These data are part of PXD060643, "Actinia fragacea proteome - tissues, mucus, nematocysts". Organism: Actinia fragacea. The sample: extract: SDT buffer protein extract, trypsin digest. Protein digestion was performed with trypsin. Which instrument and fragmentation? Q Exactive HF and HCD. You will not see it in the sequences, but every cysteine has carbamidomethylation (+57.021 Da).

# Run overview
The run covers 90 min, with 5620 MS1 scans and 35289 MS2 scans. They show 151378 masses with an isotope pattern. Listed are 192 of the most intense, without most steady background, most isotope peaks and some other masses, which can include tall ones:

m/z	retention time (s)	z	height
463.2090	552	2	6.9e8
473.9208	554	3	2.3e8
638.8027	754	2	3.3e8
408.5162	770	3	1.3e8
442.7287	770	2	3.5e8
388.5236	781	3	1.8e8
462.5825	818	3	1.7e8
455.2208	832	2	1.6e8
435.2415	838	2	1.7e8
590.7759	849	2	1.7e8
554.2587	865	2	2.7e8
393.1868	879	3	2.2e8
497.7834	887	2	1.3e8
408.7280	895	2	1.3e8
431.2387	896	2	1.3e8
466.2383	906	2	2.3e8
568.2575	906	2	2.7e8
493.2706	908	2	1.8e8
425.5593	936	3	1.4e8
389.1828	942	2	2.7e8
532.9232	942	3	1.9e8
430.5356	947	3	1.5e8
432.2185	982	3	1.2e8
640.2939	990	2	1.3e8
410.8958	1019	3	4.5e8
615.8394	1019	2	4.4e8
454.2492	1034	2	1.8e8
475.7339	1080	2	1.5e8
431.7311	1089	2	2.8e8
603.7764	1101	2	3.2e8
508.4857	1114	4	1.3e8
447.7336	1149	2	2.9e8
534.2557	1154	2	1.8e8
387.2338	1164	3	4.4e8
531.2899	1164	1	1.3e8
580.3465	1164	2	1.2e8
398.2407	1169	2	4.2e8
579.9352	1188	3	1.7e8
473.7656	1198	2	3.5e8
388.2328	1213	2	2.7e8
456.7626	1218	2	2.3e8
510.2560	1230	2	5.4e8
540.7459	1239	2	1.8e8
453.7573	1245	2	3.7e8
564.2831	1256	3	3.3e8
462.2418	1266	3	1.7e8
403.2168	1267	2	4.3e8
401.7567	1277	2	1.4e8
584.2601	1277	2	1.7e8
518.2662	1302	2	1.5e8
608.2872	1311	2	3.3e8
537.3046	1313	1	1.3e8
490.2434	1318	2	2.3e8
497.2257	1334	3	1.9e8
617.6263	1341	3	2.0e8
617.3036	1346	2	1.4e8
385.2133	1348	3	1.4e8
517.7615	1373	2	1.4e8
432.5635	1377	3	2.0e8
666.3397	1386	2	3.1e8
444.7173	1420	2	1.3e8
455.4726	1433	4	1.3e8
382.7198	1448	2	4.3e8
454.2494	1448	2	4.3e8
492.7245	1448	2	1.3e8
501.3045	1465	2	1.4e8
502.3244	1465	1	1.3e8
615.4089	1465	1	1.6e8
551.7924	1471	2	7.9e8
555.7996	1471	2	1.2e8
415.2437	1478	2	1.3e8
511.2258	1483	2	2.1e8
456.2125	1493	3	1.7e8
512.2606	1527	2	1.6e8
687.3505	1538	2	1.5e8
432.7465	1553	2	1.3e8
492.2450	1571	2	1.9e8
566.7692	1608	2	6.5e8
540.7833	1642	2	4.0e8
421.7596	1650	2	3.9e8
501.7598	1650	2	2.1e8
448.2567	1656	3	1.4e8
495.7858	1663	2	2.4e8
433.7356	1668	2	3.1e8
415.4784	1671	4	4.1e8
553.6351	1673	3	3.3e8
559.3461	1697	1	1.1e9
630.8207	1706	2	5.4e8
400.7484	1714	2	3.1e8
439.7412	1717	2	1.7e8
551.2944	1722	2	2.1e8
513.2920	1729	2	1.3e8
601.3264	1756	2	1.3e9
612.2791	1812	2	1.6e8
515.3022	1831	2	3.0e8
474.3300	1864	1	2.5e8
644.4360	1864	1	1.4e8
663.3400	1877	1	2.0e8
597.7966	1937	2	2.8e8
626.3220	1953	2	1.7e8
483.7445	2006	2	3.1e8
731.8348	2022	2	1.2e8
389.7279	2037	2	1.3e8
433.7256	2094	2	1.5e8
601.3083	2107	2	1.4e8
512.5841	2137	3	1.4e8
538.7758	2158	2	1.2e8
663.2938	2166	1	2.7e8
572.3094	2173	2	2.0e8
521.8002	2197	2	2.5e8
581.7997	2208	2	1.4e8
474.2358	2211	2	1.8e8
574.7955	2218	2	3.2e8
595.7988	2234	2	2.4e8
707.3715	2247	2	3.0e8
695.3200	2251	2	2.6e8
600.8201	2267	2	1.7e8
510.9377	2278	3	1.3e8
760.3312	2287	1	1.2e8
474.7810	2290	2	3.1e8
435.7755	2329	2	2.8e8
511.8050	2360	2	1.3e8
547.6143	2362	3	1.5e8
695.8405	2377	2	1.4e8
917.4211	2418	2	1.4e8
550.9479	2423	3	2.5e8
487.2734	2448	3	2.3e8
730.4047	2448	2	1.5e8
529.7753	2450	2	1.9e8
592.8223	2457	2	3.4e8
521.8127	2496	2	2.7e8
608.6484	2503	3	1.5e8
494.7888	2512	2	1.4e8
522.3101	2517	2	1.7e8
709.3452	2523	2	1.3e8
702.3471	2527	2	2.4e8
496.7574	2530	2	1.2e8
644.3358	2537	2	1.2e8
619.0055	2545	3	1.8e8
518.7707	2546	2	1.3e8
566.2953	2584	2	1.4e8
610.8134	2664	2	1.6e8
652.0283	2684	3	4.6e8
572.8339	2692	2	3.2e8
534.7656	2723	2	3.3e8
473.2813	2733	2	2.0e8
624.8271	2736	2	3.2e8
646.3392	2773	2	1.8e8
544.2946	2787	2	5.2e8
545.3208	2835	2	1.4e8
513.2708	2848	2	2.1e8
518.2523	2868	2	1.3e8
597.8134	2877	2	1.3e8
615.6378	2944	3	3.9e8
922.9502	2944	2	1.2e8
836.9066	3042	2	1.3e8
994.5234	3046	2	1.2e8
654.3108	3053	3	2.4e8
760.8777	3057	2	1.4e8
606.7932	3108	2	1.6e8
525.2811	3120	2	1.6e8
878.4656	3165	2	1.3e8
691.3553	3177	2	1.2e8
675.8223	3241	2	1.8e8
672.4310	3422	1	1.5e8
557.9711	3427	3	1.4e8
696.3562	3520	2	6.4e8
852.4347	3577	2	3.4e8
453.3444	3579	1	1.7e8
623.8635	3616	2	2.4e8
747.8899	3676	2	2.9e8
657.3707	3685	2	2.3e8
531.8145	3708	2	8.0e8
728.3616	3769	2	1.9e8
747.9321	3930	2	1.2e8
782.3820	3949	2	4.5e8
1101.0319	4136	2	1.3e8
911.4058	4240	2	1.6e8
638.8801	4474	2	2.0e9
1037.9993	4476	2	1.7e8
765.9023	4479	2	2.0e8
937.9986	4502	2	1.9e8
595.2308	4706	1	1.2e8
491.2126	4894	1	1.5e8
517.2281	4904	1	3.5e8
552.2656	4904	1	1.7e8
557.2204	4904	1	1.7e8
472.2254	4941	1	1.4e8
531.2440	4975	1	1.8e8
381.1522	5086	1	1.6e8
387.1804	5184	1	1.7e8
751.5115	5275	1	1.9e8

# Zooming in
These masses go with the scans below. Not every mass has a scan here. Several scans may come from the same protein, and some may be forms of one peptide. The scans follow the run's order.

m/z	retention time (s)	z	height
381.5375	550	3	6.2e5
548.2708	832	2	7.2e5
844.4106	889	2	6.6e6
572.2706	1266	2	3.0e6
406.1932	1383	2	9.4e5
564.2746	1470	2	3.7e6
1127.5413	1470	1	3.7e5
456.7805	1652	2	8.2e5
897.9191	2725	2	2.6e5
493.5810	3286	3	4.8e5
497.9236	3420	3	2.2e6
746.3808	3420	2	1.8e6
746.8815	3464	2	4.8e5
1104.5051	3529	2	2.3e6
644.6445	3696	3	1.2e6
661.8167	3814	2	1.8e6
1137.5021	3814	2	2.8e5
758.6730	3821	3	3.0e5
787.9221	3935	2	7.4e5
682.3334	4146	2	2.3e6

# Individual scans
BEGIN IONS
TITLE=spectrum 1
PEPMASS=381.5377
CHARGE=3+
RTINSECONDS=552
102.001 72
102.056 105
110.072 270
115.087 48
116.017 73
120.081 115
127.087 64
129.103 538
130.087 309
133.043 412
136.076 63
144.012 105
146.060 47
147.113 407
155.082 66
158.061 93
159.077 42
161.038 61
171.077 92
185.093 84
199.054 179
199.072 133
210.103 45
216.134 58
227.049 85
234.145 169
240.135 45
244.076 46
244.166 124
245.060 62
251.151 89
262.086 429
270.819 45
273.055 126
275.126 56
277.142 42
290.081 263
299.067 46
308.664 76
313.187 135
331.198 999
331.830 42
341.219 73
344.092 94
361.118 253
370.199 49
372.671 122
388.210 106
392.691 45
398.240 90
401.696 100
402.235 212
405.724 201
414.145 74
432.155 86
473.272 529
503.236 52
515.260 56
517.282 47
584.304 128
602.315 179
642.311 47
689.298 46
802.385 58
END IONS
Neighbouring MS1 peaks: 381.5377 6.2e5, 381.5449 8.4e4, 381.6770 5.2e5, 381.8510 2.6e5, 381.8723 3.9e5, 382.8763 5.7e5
Putative peptide: LHHLDEGPPK (prob. 0.99)
Fragment matches:
* 147.113 = y1
* 244.166 = y2
* 341.219 = y3
* 398.240 = y4
* 642.311 = y6
* 515.260 = y9++
* 251.151 = b2
* 388.210 = b3
* 308.664 = b5++
* 802.385 = b7
* 401.696 = b7++
* 129.103 = y1-H2O
* 130.087 = y1-NH3
* 370.199 = b3-H2O
* 392.691 = b7-H2O++
* 503.236 = internal HHLD
* 102.056 = E immonium
* 110.072 = H immonium

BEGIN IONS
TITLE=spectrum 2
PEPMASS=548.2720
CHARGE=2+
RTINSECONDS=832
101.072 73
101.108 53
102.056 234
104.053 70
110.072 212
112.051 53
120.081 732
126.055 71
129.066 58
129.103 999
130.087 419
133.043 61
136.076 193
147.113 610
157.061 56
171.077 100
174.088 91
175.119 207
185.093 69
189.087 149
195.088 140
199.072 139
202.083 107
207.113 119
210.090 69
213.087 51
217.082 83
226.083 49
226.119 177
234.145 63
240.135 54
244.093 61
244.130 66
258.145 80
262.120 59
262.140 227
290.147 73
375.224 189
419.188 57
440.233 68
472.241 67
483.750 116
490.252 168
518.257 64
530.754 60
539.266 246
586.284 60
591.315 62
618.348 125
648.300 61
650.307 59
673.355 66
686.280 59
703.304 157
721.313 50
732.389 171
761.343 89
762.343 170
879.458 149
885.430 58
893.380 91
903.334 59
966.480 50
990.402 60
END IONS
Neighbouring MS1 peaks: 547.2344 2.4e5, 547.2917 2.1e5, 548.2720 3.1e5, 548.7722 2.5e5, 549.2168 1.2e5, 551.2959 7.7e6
Putative peptide: ESFNKDLDK (prob. 0.99)
Fragment matches:
* 147.113 = y1
* 262.140 = y2
* 375.224 = y3
* 490.252 = y4
* 618.348 = y5
* 732.389 = y6
* 879.458 = y7
* 440.233 = y7++
* 483.750 = y8++
* 217.082 = b2
* 721.313 = b6
* 129.103 = y1-H2O
* 130.087 = y1-NH3
* 244.130 = y2-H2O
* 472.241 = y4-H2O
* 199.072 = b2-H2O
* 703.304 = b6-H2O
* 102.056 = a1
* 189.087 = a2
* 539.266 = p-H2O++
* 262.120 = internal FN
* 101.108 = K immonium
* 120.081 = F immonium

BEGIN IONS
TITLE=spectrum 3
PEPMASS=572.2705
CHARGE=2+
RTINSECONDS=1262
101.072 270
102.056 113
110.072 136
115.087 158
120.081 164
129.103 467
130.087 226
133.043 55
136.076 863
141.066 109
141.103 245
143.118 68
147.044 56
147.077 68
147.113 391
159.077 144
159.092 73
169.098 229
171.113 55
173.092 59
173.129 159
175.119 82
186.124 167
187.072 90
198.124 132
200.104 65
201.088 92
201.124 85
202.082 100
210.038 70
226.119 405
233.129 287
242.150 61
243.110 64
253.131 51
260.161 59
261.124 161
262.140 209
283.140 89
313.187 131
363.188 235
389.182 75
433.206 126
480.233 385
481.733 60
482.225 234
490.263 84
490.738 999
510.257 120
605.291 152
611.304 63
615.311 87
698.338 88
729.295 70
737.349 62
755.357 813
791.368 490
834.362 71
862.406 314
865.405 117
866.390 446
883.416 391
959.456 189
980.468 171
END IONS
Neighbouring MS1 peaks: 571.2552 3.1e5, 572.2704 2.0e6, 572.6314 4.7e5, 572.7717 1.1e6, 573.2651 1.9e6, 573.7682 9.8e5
Putative peptide: YPQGSTFTDK (prob. 0.99)
Fragment matches:
* 147.113 = y1
* 262.140 = y2
* 363.188 = y3
* 510.257 = y4
* 611.304 = y5
* 698.338 = y6
* 755.357 = y7
* 883.416 = y8
* 980.468 = y9
* 490.738 = y9++
* 261.124 = b2
* 389.182 = b3
* 129.103 = y1-H2O
* 130.087 = y1-NH3
* 737.349 = y7-H2O
* 865.405 = y8-H2O
* 866.390 = y8-NH3
* 433.206 = y8-H2O++
* 481.733 = y9-H2O++
* 482.225 = y9-NH3++
* 233.129 = a2
* 198.124 = internal PQ-CO
* 226.119 = internal PQ
* 283.140 = internal PQG
* 101.072 = Q immonium
* 120.081 = F immonium
* 136.076 = Y immonium

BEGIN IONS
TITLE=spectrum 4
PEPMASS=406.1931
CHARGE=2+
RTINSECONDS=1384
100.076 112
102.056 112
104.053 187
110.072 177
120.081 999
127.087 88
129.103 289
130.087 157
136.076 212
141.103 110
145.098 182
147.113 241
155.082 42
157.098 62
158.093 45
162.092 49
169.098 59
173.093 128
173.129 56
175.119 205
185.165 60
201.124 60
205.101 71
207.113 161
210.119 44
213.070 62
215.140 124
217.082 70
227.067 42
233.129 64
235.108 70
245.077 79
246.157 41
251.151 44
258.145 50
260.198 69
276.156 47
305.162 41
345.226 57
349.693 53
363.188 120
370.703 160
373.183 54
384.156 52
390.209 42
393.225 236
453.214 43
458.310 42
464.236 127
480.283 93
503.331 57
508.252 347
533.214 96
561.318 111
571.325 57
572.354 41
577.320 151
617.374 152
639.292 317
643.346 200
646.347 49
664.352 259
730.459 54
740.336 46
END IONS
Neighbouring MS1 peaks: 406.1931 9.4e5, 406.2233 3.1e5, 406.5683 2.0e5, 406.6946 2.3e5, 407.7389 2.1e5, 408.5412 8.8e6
Putative peptide: ATMDAFR (prob. 0.98)
Fragment matches:
* 175.119 = y1
* 393.225 = y3
* 508.252 = y4
* 639.292 = y5
* 740.336 = y6
* 173.093 = b2
* 158.093 = y1-NH3
* 305.162 = y2-NH3
* 155.082 = b2-H2O
* 145.098 = a2
* 104.053 = M immonium
* 120.081 = F immonium

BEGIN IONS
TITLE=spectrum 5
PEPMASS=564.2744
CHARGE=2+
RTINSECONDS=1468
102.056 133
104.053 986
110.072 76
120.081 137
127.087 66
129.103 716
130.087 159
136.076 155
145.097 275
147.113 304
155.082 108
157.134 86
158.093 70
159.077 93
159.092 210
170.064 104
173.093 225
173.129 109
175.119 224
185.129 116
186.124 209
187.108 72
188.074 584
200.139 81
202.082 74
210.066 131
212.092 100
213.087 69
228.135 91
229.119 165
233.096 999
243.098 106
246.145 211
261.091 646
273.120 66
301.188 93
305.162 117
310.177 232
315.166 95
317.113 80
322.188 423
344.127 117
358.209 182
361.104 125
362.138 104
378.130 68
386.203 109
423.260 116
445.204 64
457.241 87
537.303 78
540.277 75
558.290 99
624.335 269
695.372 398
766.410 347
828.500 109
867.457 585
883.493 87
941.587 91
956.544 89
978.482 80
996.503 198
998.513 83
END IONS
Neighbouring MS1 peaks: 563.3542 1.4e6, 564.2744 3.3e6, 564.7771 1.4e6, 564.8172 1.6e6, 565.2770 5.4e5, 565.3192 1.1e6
Putative peptide: METAASNLYK (prob. 0.99)
Fragment matches:
* 147.113 = y1
* 310.177 = y2
* 423.260 = y3
* 537.303 = y4
* 624.335 = y5
* 695.372 = y6
* 766.410 = y7
* 867.457 = y8
* 996.503 = y9
* 261.091 = b2
* 362.138 = b3
* 129.103 = y1-H2O
* 130.087 = y1-NH3
* 978.482 = y9-H2O
* 344.127 = b3-H2O
* 233.096 = a2
* 145.097 = internal TA-CO
* 155.082 = internal TA-H2O
* 159.077 = internal AS
* 173.093 = internal TA
* 200.139 = internal NL-CO
* 202.082 = internal SN
* 228.135 = internal NL
* 273.120 = internal ASN
* 315.166 = internal SNL
* 386.203 = internal ASNL
* 102.056 = E immonium
* 104.053 = M immonium
* 136.076 = Y immonium

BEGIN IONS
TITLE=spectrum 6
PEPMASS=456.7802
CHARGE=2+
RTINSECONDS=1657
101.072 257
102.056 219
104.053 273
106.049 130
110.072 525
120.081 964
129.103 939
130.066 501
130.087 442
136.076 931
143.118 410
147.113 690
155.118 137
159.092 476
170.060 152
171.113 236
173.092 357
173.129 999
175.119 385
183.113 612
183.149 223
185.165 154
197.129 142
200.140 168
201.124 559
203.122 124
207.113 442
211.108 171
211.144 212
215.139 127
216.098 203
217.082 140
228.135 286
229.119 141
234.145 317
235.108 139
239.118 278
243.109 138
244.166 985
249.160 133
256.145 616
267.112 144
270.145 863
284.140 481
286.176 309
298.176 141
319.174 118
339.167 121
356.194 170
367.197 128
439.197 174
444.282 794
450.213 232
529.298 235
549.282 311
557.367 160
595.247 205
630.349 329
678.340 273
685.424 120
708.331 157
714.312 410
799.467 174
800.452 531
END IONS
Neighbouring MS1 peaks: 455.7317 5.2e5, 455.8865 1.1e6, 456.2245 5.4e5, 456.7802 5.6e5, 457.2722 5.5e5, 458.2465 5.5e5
Putative peptide: LNQLPLSK (prob. 0.99)
Fragment matches:
* 147.113 = y1
* 234.145 = y2
* 444.282 = y4
* 557.367 = y5
* 685.424 = y6
* 799.467 = y7
* 228.135 = b2
* 356.194 = b3
* 129.103 = y1-H2O
* 130.087 = y1-NH3
* 211.108 = b2-NH3
* 339.167 = b3-NH3
* 200.140 = a2
* 101.072 = Q immonium

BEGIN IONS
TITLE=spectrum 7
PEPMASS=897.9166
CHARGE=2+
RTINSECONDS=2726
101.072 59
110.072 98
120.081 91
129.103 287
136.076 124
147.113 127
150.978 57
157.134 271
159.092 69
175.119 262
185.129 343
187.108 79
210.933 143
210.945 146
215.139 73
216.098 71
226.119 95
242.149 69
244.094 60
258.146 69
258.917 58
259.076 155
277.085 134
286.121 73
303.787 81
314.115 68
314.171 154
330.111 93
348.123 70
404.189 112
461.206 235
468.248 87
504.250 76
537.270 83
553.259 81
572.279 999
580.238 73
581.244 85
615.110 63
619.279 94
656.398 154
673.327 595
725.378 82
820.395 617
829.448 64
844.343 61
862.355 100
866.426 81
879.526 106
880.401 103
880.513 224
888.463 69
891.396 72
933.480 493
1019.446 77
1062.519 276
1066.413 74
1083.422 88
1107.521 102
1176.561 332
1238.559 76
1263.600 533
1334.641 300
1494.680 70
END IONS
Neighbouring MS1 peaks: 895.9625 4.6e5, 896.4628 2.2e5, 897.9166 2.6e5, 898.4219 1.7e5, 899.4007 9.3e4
Putative peptide: ALEM(ox)ASNELFTPAGGDR (prob. 0.90)
Fragment matches:
* 175.119 = y1
* 404.189 = y4
* 572.279 = y6
* 673.327 = y7
* 820.395 = y8
* 933.480 = y9
* 1062.519 = y10
* 1176.561 = y11
* 1263.600 = y12
* 1334.641 = y13
* 185.129 = b2
* 314.171 = b3
* 461.206 = b4
* 619.279 = b6
* 862.355 = b8
* 468.248 = b5-CH4SO
* 157.134 = a2
* 216.098 = internal NE-CO
* 226.119 = internal PAG
* 244.094 = internal NE
* 259.076 = internal EM(ox)-H2O
* 277.085 = internal EM(ox)
* 330.111 = internal EM(ox)A-H2O
* 348.123 = internal EM(ox)A
* 120.081 = F immonium

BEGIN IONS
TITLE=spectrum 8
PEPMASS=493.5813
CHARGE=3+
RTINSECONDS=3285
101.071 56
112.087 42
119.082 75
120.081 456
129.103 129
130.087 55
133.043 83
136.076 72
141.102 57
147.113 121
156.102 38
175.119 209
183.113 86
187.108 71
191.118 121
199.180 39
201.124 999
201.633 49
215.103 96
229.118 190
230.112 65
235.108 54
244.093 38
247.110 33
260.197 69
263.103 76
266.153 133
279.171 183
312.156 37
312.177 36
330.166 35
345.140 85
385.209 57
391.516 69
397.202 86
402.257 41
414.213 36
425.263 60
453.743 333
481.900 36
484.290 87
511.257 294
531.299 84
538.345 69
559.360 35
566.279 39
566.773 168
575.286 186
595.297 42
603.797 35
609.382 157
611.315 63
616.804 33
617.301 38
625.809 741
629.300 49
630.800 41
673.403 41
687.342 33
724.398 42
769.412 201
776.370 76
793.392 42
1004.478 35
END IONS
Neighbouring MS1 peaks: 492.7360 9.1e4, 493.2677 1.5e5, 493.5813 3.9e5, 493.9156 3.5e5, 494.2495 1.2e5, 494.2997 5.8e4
Putative peptide: DLTQDIFDEARR (prob. 0.99)
Fragment matches:
* 175.119 = y1
* 402.257 = y3
* 201.633 = y3++
* 531.299 = y4
* 266.153 = y4++
* 793.392 = y6
* 397.202 = y6++
* 453.743 = y7++
* 511.257 = y8++
* 575.286 = y9++
* 625.809 = y10++
* 229.118 = b2
* 330.166 = b3
* 629.300 = y5-NH3
* 776.370 = y6-NH3
* 1004.478 = y8-NH3
* 566.279 = y9-H2O++
* 566.773 = y9-NH3++
* 616.804 = y10-H2O++
* 617.301 = y10-NH3++
* 312.156 = b3-H2O
* 201.124 = a2
* 230.112 = internal TQ
* 235.108 = internal FD-CO
* 244.093 = internal QD
* 263.103 = internal FD
* 345.140 = internal TQD
* 101.071 = Q immonium
* 112.087 = R-NH3 immonium
* 120.081 = F immonium

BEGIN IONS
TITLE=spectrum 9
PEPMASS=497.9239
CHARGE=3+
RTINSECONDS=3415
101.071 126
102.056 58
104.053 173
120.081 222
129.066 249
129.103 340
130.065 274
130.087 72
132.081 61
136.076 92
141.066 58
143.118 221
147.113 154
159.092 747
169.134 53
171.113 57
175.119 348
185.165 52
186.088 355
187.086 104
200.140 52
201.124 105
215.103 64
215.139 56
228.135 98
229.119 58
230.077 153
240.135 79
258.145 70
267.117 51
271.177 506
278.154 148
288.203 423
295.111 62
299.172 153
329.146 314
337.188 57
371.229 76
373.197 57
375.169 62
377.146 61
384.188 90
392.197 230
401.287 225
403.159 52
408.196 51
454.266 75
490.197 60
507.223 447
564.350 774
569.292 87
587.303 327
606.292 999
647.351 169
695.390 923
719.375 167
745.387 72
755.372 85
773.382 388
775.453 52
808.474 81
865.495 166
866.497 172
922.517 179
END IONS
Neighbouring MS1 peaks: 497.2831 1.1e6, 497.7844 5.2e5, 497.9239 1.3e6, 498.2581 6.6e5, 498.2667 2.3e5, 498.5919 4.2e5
Putative peptide: KELTDWIVDNMK (prob. 0.99)
Fragment matches:
* 147.113 = y1
* 278.154 = y2
* 392.197 = y3
* 507.223 = y4
* 606.292 = y5
* 719.375 = y6
* 258.145 = b2
* 371.229 = b3
* 587.303 = b5
* 773.382 = b6
* 129.103 = y1-H2O
* 130.087 = y1-NH3
* 375.169 = y3-NH3
* 490.197 = y4-NH3
* 240.135 = b2-H2O
* 454.266 = b4-H2O
* 569.292 = b5-H2O
* 755.372 = b6-H2O
* 745.387 = a6
* 329.146 = internal VDN
* 403.159 = internal TDW
* 102.056 = E immonium
* 104.053 = M immonium
* 159.092 = W immonium

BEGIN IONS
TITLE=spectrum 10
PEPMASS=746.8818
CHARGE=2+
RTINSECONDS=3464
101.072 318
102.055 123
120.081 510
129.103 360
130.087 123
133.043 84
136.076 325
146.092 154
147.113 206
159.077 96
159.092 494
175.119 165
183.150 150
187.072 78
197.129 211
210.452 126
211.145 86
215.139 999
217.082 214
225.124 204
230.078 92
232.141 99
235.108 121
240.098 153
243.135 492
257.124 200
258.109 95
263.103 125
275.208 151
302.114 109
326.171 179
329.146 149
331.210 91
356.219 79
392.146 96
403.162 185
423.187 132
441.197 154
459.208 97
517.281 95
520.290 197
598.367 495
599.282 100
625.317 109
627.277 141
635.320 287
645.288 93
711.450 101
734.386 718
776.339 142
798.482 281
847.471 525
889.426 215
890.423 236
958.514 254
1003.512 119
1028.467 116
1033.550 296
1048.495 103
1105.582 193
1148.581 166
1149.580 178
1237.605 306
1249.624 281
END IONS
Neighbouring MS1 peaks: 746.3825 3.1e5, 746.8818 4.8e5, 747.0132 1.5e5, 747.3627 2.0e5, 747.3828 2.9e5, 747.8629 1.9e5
Putative peptide: ELTDWIVDNMKK via the M+1 peak (prob. 0.99)
Fragment matches:
* 147.113 = y1
* 275.208 = y2
* 520.290 = y4
* 635.320 = y5
* 734.386 = y6
* 847.471 = y7
* 1033.550 = y8
* 517.281 = y8++
* 1148.581 = y9
* 1249.624 = y10
* 625.317 = y10++
* 243.135 = b2
* 459.208 = b4
* 645.288 = b5
* 129.103 = y1-H2O
* 130.087 = y1-NH3
* 225.124 = b2-H2O
* 326.171 = b3-H2O
* 441.197 = b4-H2O
* 627.277 = b5-H2O
* 102.055 = a1
* 215.139 = a2
* 217.082 = internal TD
* 230.078 = internal DN
* 302.114 = internal DW
* 329.146 = internal VDN
* 403.162 = internal TDW
* 159.092 = W immonium
* 1149.580 = y9 M+1

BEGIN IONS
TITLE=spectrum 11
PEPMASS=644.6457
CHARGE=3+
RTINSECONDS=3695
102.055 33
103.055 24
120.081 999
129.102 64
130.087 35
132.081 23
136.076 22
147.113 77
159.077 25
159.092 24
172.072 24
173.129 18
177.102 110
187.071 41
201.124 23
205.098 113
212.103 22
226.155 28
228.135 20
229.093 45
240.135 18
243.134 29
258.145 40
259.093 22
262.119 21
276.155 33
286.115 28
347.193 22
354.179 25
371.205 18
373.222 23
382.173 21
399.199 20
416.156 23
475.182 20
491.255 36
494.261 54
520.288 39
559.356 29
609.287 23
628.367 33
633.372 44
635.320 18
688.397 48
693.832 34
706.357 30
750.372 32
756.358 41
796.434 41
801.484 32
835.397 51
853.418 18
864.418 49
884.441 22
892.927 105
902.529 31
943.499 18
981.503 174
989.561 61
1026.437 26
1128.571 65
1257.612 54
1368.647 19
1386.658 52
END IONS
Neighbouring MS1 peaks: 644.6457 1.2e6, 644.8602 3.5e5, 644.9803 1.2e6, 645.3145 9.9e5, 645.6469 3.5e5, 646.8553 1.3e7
Putative peptide: FGGGNLEEFPKFDFAEK (prob. 0.99)
Fragment matches:
* 147.113 = y1
* 276.155 = y2
* 347.193 = y3
* 494.261 = y4
* 609.287 = y5
* 756.358 = y6
* 981.503 = y8
* 491.255 = y8++
* 1128.571 = y9
* 1257.612 = y10
* 1386.658 = y11
* 693.832 = y11++
* 750.372 = y12++
* 864.418 = y15++
* 892.927 = y16++
* 205.098 = b2
* 262.119 = b3
* 129.102 = y1-H2O
* 130.087 = y1-NH3
* 258.145 = y2-H2O
* 1368.647 = y11-H2O
* 416.156 = b5-NH3
* 177.102 = a2
* 172.072 = internal GN
* 226.155 = internal PK
* 228.135 = internal NL
* 229.093 = internal GGN
* 243.134 = internal LE
* 259.093 = internal EE
* 286.115 = internal GGGN
* 373.222 = internal FPK
* 520.288 = internal FPKF
* 635.320 = internal PKFDF
* 706.357 = internal PKFDFA
* 102.055 = E immonium
* 120.081 = F immonium

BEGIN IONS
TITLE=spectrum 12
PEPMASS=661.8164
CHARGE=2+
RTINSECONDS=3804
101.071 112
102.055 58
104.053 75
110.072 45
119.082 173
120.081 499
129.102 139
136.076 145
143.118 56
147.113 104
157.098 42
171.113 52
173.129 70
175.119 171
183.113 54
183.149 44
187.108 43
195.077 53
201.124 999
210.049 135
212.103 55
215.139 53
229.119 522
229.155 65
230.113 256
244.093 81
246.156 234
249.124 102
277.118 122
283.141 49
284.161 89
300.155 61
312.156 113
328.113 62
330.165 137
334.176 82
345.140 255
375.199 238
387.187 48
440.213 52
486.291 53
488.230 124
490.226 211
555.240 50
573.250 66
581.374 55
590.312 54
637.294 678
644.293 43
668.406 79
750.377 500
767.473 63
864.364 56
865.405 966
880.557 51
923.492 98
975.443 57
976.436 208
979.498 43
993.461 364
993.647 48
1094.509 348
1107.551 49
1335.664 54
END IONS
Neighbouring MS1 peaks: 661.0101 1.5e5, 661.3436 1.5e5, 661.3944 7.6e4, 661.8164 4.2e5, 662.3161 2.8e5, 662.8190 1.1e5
Relative to scan 8, this peptide measures about 156.10 Da lighter. Shared peaks include scan 8's b2, b3 and y1. Shifted by that mass: scan 8's y3 to 246.156 (y2 here), y4 to 375.199 (y3 here), y6 to 637.294 (y5 here).
Putative peptide: DLTQDIFDEAR (prob. 0.99)
Fragment matches:
* 175.119 = y1
* 246.156 = y2
* 375.199 = y3
* 490.226 = y4
* 637.294 = y5
* 750.377 = y6
* 865.405 = y7
* 993.461 = y8
* 1094.509 = y9
* 229.119 = b2
* 330.165 = b3
* 573.250 = b5
* 976.436 = y8-NH3
* 488.230 = y8-H2O++
* 312.156 = b3-H2O
* 440.213 = b4-H2O
* 555.240 = b5-H2O
* 201.124 = a2
* 212.103 = internal TQ-H2O
* 215.139 = internal LT
* 230.113 = internal TQ
* 244.093 = internal QD
* 345.140 = internal TQD
* 101.071 = Q immonium
* 102.055 = E immonium
* 120.081 = F immonium

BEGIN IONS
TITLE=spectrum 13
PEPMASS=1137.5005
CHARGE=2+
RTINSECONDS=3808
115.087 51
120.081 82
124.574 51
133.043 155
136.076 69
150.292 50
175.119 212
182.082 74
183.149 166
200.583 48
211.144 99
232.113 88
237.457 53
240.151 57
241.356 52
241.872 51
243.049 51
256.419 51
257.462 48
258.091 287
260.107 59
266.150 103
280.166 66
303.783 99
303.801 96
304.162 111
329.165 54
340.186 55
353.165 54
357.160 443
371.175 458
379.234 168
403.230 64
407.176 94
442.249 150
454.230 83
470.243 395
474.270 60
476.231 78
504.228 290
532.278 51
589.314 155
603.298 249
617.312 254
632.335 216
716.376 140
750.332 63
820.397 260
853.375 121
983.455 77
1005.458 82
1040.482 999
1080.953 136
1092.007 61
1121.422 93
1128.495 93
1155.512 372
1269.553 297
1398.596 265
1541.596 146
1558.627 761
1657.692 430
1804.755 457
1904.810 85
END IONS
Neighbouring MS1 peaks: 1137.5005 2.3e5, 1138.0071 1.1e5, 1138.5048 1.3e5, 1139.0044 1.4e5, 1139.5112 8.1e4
Putative peptide: LPCVFVCENN(deam)GYGMGTAVER (prob. 0.99)
Fragment matches:
* 175.119 = y1
* 304.162 = y2
* 403.230 = y3
* 474.270 = y4
* 632.335 = y6
* 820.397 = y8
* 983.455 = y9
* 1040.482 = y10
* 1155.512 = y11
* 1269.553 = y12
* 1398.596 = y13
* 1558.627 = y14
* 1657.692 = y15
* 1804.755 = y16
* 1080.953 = y19++
* 211.144 = b2
* 371.175 = b3
* 470.243 = b4
* 617.312 = b5
* 716.376 = b6
* 1005.458 = b8
* 1541.596 = y14-NH3
* 353.165 = b3-H2O
* 183.149 = a2
* 442.249 = a4
* 589.314 = a5
* 1128.495 = p-H2O++
* 232.113 = internal CV-CO
* 258.091 = internal PC
* 260.107 = internal CV
* 357.160 = internal PCV
* 407.176 = internal CVF
* 504.228 = internal PCVF
* 603.298 = internal PCVFV
* 120.081 = F immonium
* 133.043 = C(cam) immonium
* 136.076 = Y immonium

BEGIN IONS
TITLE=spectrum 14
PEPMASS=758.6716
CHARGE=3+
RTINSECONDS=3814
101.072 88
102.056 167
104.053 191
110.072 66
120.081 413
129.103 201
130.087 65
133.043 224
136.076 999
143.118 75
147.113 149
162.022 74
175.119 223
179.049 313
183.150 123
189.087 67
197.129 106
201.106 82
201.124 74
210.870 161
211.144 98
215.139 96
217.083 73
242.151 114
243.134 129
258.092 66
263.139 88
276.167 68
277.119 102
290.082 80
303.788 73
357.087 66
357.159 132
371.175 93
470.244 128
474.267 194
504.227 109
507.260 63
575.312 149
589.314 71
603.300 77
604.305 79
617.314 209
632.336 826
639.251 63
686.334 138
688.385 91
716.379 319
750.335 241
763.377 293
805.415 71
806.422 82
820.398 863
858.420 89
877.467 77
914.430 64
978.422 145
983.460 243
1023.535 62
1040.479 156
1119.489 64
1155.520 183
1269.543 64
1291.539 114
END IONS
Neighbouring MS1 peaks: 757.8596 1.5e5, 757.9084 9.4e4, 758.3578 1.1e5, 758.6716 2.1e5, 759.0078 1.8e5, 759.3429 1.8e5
The same neutral mass as scan 13, at another charge and at about the same time. Recurring here: scan 13's y1, y4, y6, y8, y9, y10, y11 and y12.
Putative peptide: LPCVFVCENN(deam)GYGMGTAVER (prob. 0.90)
Fragment matches:
* 175.119 = y1
* 474.267 = y4
* 575.312 = y5
* 632.336 = y6
* 763.377 = y7
* 820.398 = y8
* 983.460 = y9
* 1040.479 = y10
* 1155.520 = y11
* 1269.543 = y12
* 211.144 = b2
* 371.175 = b3
* 470.244 = b4
* 617.314 = b5
* 716.379 = b6
* 1119.489 = b9
* 1291.539 = b11
* 183.150 = a2
* 589.314 = a5
* 688.385 = a6
* 258.092 = internal PC
* 290.082 = internal CE
* 357.159 = internal PCV
* 504.227 = internal PCVF
* 603.300 = internal PCVFV
* 102.056 = E immonium
* 104.053 = M immonium
* 120.081 = F immonium
* 133.043 = C(cam) immonium
* 136.076 = Y immonium

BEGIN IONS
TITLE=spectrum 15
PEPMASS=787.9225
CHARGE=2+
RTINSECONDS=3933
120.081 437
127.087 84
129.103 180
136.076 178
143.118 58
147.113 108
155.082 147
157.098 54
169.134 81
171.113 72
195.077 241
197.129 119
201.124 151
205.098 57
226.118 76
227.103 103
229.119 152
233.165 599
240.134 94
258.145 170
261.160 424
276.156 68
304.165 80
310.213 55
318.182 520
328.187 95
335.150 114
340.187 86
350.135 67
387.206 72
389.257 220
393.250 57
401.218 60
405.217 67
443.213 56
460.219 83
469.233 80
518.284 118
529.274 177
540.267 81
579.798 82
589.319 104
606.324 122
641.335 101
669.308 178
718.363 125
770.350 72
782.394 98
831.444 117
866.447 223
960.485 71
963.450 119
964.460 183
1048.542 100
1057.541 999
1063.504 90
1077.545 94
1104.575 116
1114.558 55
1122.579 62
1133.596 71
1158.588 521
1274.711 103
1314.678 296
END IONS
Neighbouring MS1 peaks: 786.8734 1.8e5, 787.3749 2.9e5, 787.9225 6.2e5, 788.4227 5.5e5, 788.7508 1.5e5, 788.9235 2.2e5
Putative peptide: LFGVTPEIEAEIEK (prob. 0.99)
Fragment matches:
* 147.113 = y1
* 276.156 = y2
* 518.284 = y4
* 589.319 = y5
* 718.363 = y6
* 831.444 = y7
* 960.485 = y8
* 529.274 = y9++
* 1158.588 = y10
* 579.798 = y10++
* 1314.678 = y12
* 261.160 = b2
* 318.182 = b3
* 129.103 = y1-H2O
* 258.145 = y2-H2O
* 233.165 = a2
* 157.098 = internal GV
* 201.124 = internal VT
* 205.098 = internal FG
* 227.103 = internal PE
* 304.165 = internal FGV
* 340.187 = internal PEI
* 443.213 = internal EIEA
* 540.267 = internal PEIEA
* 669.308 = internal PEIEAE
* 120.081 = F immonium

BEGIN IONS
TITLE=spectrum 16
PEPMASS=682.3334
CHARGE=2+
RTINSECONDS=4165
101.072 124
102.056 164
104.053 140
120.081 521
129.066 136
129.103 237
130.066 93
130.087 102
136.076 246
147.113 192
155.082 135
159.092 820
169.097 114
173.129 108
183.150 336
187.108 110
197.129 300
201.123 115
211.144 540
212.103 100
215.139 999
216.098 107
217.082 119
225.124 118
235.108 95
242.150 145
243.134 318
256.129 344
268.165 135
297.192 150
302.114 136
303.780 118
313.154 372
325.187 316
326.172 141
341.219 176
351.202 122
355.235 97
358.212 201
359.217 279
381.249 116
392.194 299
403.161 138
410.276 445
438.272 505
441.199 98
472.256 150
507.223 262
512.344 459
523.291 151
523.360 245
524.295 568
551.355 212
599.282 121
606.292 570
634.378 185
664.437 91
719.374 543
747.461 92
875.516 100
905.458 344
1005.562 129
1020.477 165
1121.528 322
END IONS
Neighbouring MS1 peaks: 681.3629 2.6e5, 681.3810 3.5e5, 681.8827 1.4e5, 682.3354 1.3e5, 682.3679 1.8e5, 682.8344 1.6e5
Compared with scan 9, the neutral mass is about 128.10 Da lighter. The peaks in common include scan 9's y1, y3, y4, y5 and y6. Shifted by that mass: scan 9's b3 to 243.134 (b2 here).
Putative peptide: ELTDWIVDNMK (prob. 0.99)
Fragment matches:
* 147.113 = y1
* 392.194 = y3
* 507.223 = y4
* 606.292 = y5
* 719.374 = y6
* 905.458 = y7
* 1020.477 = y8
* 1121.528 = y9
* 243.134 = b2
* 129.103 = y1-H2O
* 130.087 = y1-NH3
* 225.124 = b2-H2O
* 326.172 = b3-H2O
* 441.199 = b4-H2O
* 102.056 = a1
* 215.139 = a2
* 403.161 = internal TDW
* 104.053 = M immonium
* 159.092 = W immonium

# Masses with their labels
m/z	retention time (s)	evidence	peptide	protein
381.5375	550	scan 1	LHHLDEGPPK	Pyruvate dehydrogenase E1 component subunit alpha (A0A6P8HRK4)
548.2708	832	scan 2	ESFNKDLDK	Reticulocalbin-3 (A0A6P8HTJ0)
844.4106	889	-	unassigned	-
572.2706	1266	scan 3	YPQGSTFTDK	Coadhesin-like (A0A6P8I726)
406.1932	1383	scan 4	ATMDAFR	NSFL1 cofactor p47-like (A0A6P8JB93)
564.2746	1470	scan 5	METAASNLYK	Pyruvate dehydrogenase E1 component subunit alpha (A0A6P8HRK4)
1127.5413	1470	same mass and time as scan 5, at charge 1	METAASNLYK	Pyruvate dehydrogenase E1 component subunit alpha (A0A6P8HRK4)
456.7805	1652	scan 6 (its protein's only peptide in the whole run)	LNQLPLSK	Chromatin accessibility complex protein 1 (A0A6P8H615) (rests on one peptide)
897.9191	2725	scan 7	ALEM(ox)ASNELFTPAGGDR	Coadhesin-like (A0A6P8I726)
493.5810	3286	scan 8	DLTQDIFDEARR	NSFL1 cofactor p47-like (A0A6P8JB93)
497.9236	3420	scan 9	KELTDWIVDNMK	Reticulocalbin-3 (A0A6P8HTJ0)
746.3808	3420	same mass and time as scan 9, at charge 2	KELTDWIVDNMK	Reticulocalbin-3 (A0A6P8HTJ0)
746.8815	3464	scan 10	ELTDWIVDNMKK via the M+1 peak	Reticulocalbin-3 (A0A6P8HTJ0)
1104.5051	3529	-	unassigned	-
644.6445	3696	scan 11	FGGGNLEEFPKFDFAEK	ATP synthase-coupling factor 6, mitochondrial-like (A0A6P8HWS3)
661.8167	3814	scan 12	DLTQDIFDEAR	NSFL1 cofactor p47-like (A0A6P8JB93)
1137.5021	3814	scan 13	LPCVFVCENN(deam)GYGMGTAVER	Pyruvate dehydrogenase E1 component subunit alpha (A0A6P8HRK4)
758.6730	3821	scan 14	LPCVFVCENN(deam)GYGMGTAVER	Pyruvate dehydrogenase E1 component subunit alpha (A0A6P8HRK4)
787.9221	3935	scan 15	LFGVTPEIEAEIEK	ATP synthase-coupling factor 6, mitochondrial-like (A0A6P8HWS3)
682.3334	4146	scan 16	ELTDWIVDNMK	Reticulocalbin-3 (A0A6P8HTJ0)

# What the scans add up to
- Scans 1, 5, 13 and 14: 3 peptides of Pyruvate dehydrogenase E1 component subunit alpha (LOC116294308, A0A6P8HRK4, Actinia tenebrosa). These scans cover residues 46-55, 77-86 and 219-238 of its 394 residues.
- Scans 2, 9, 10 and 16: 4 peptides of Reticulocalbin-3 (LOC116295890, A0A6P8HTJ0, Actinia tenebrosa). These scans cover residues 95-107 and 237-245 of its 318 residues.
- Scans 3 and 7: 2 peptides of Coadhesin-like (LOC116298718, A0A6P8I726, Actinia tenebrosa). These scans cover residues 305-331 of its 415 residues.
- Scans 4, 8 and 12: 3 peptides of NSFL1 cofactor p47-like (LOC116308623, A0A6P8JB93, Actinia tenebrosa). These scans cover residues 77-83 and 125-136 of its 382 residues.
- Scans 11 and 15: 2 peptides of ATP synthase-coupling factor 6, mitochondrial-like (LOC116295973, A0A6P8HWS3, Actinia tenebrosa). These scans cover residues 64-77 and 86-102 of its 102 residues.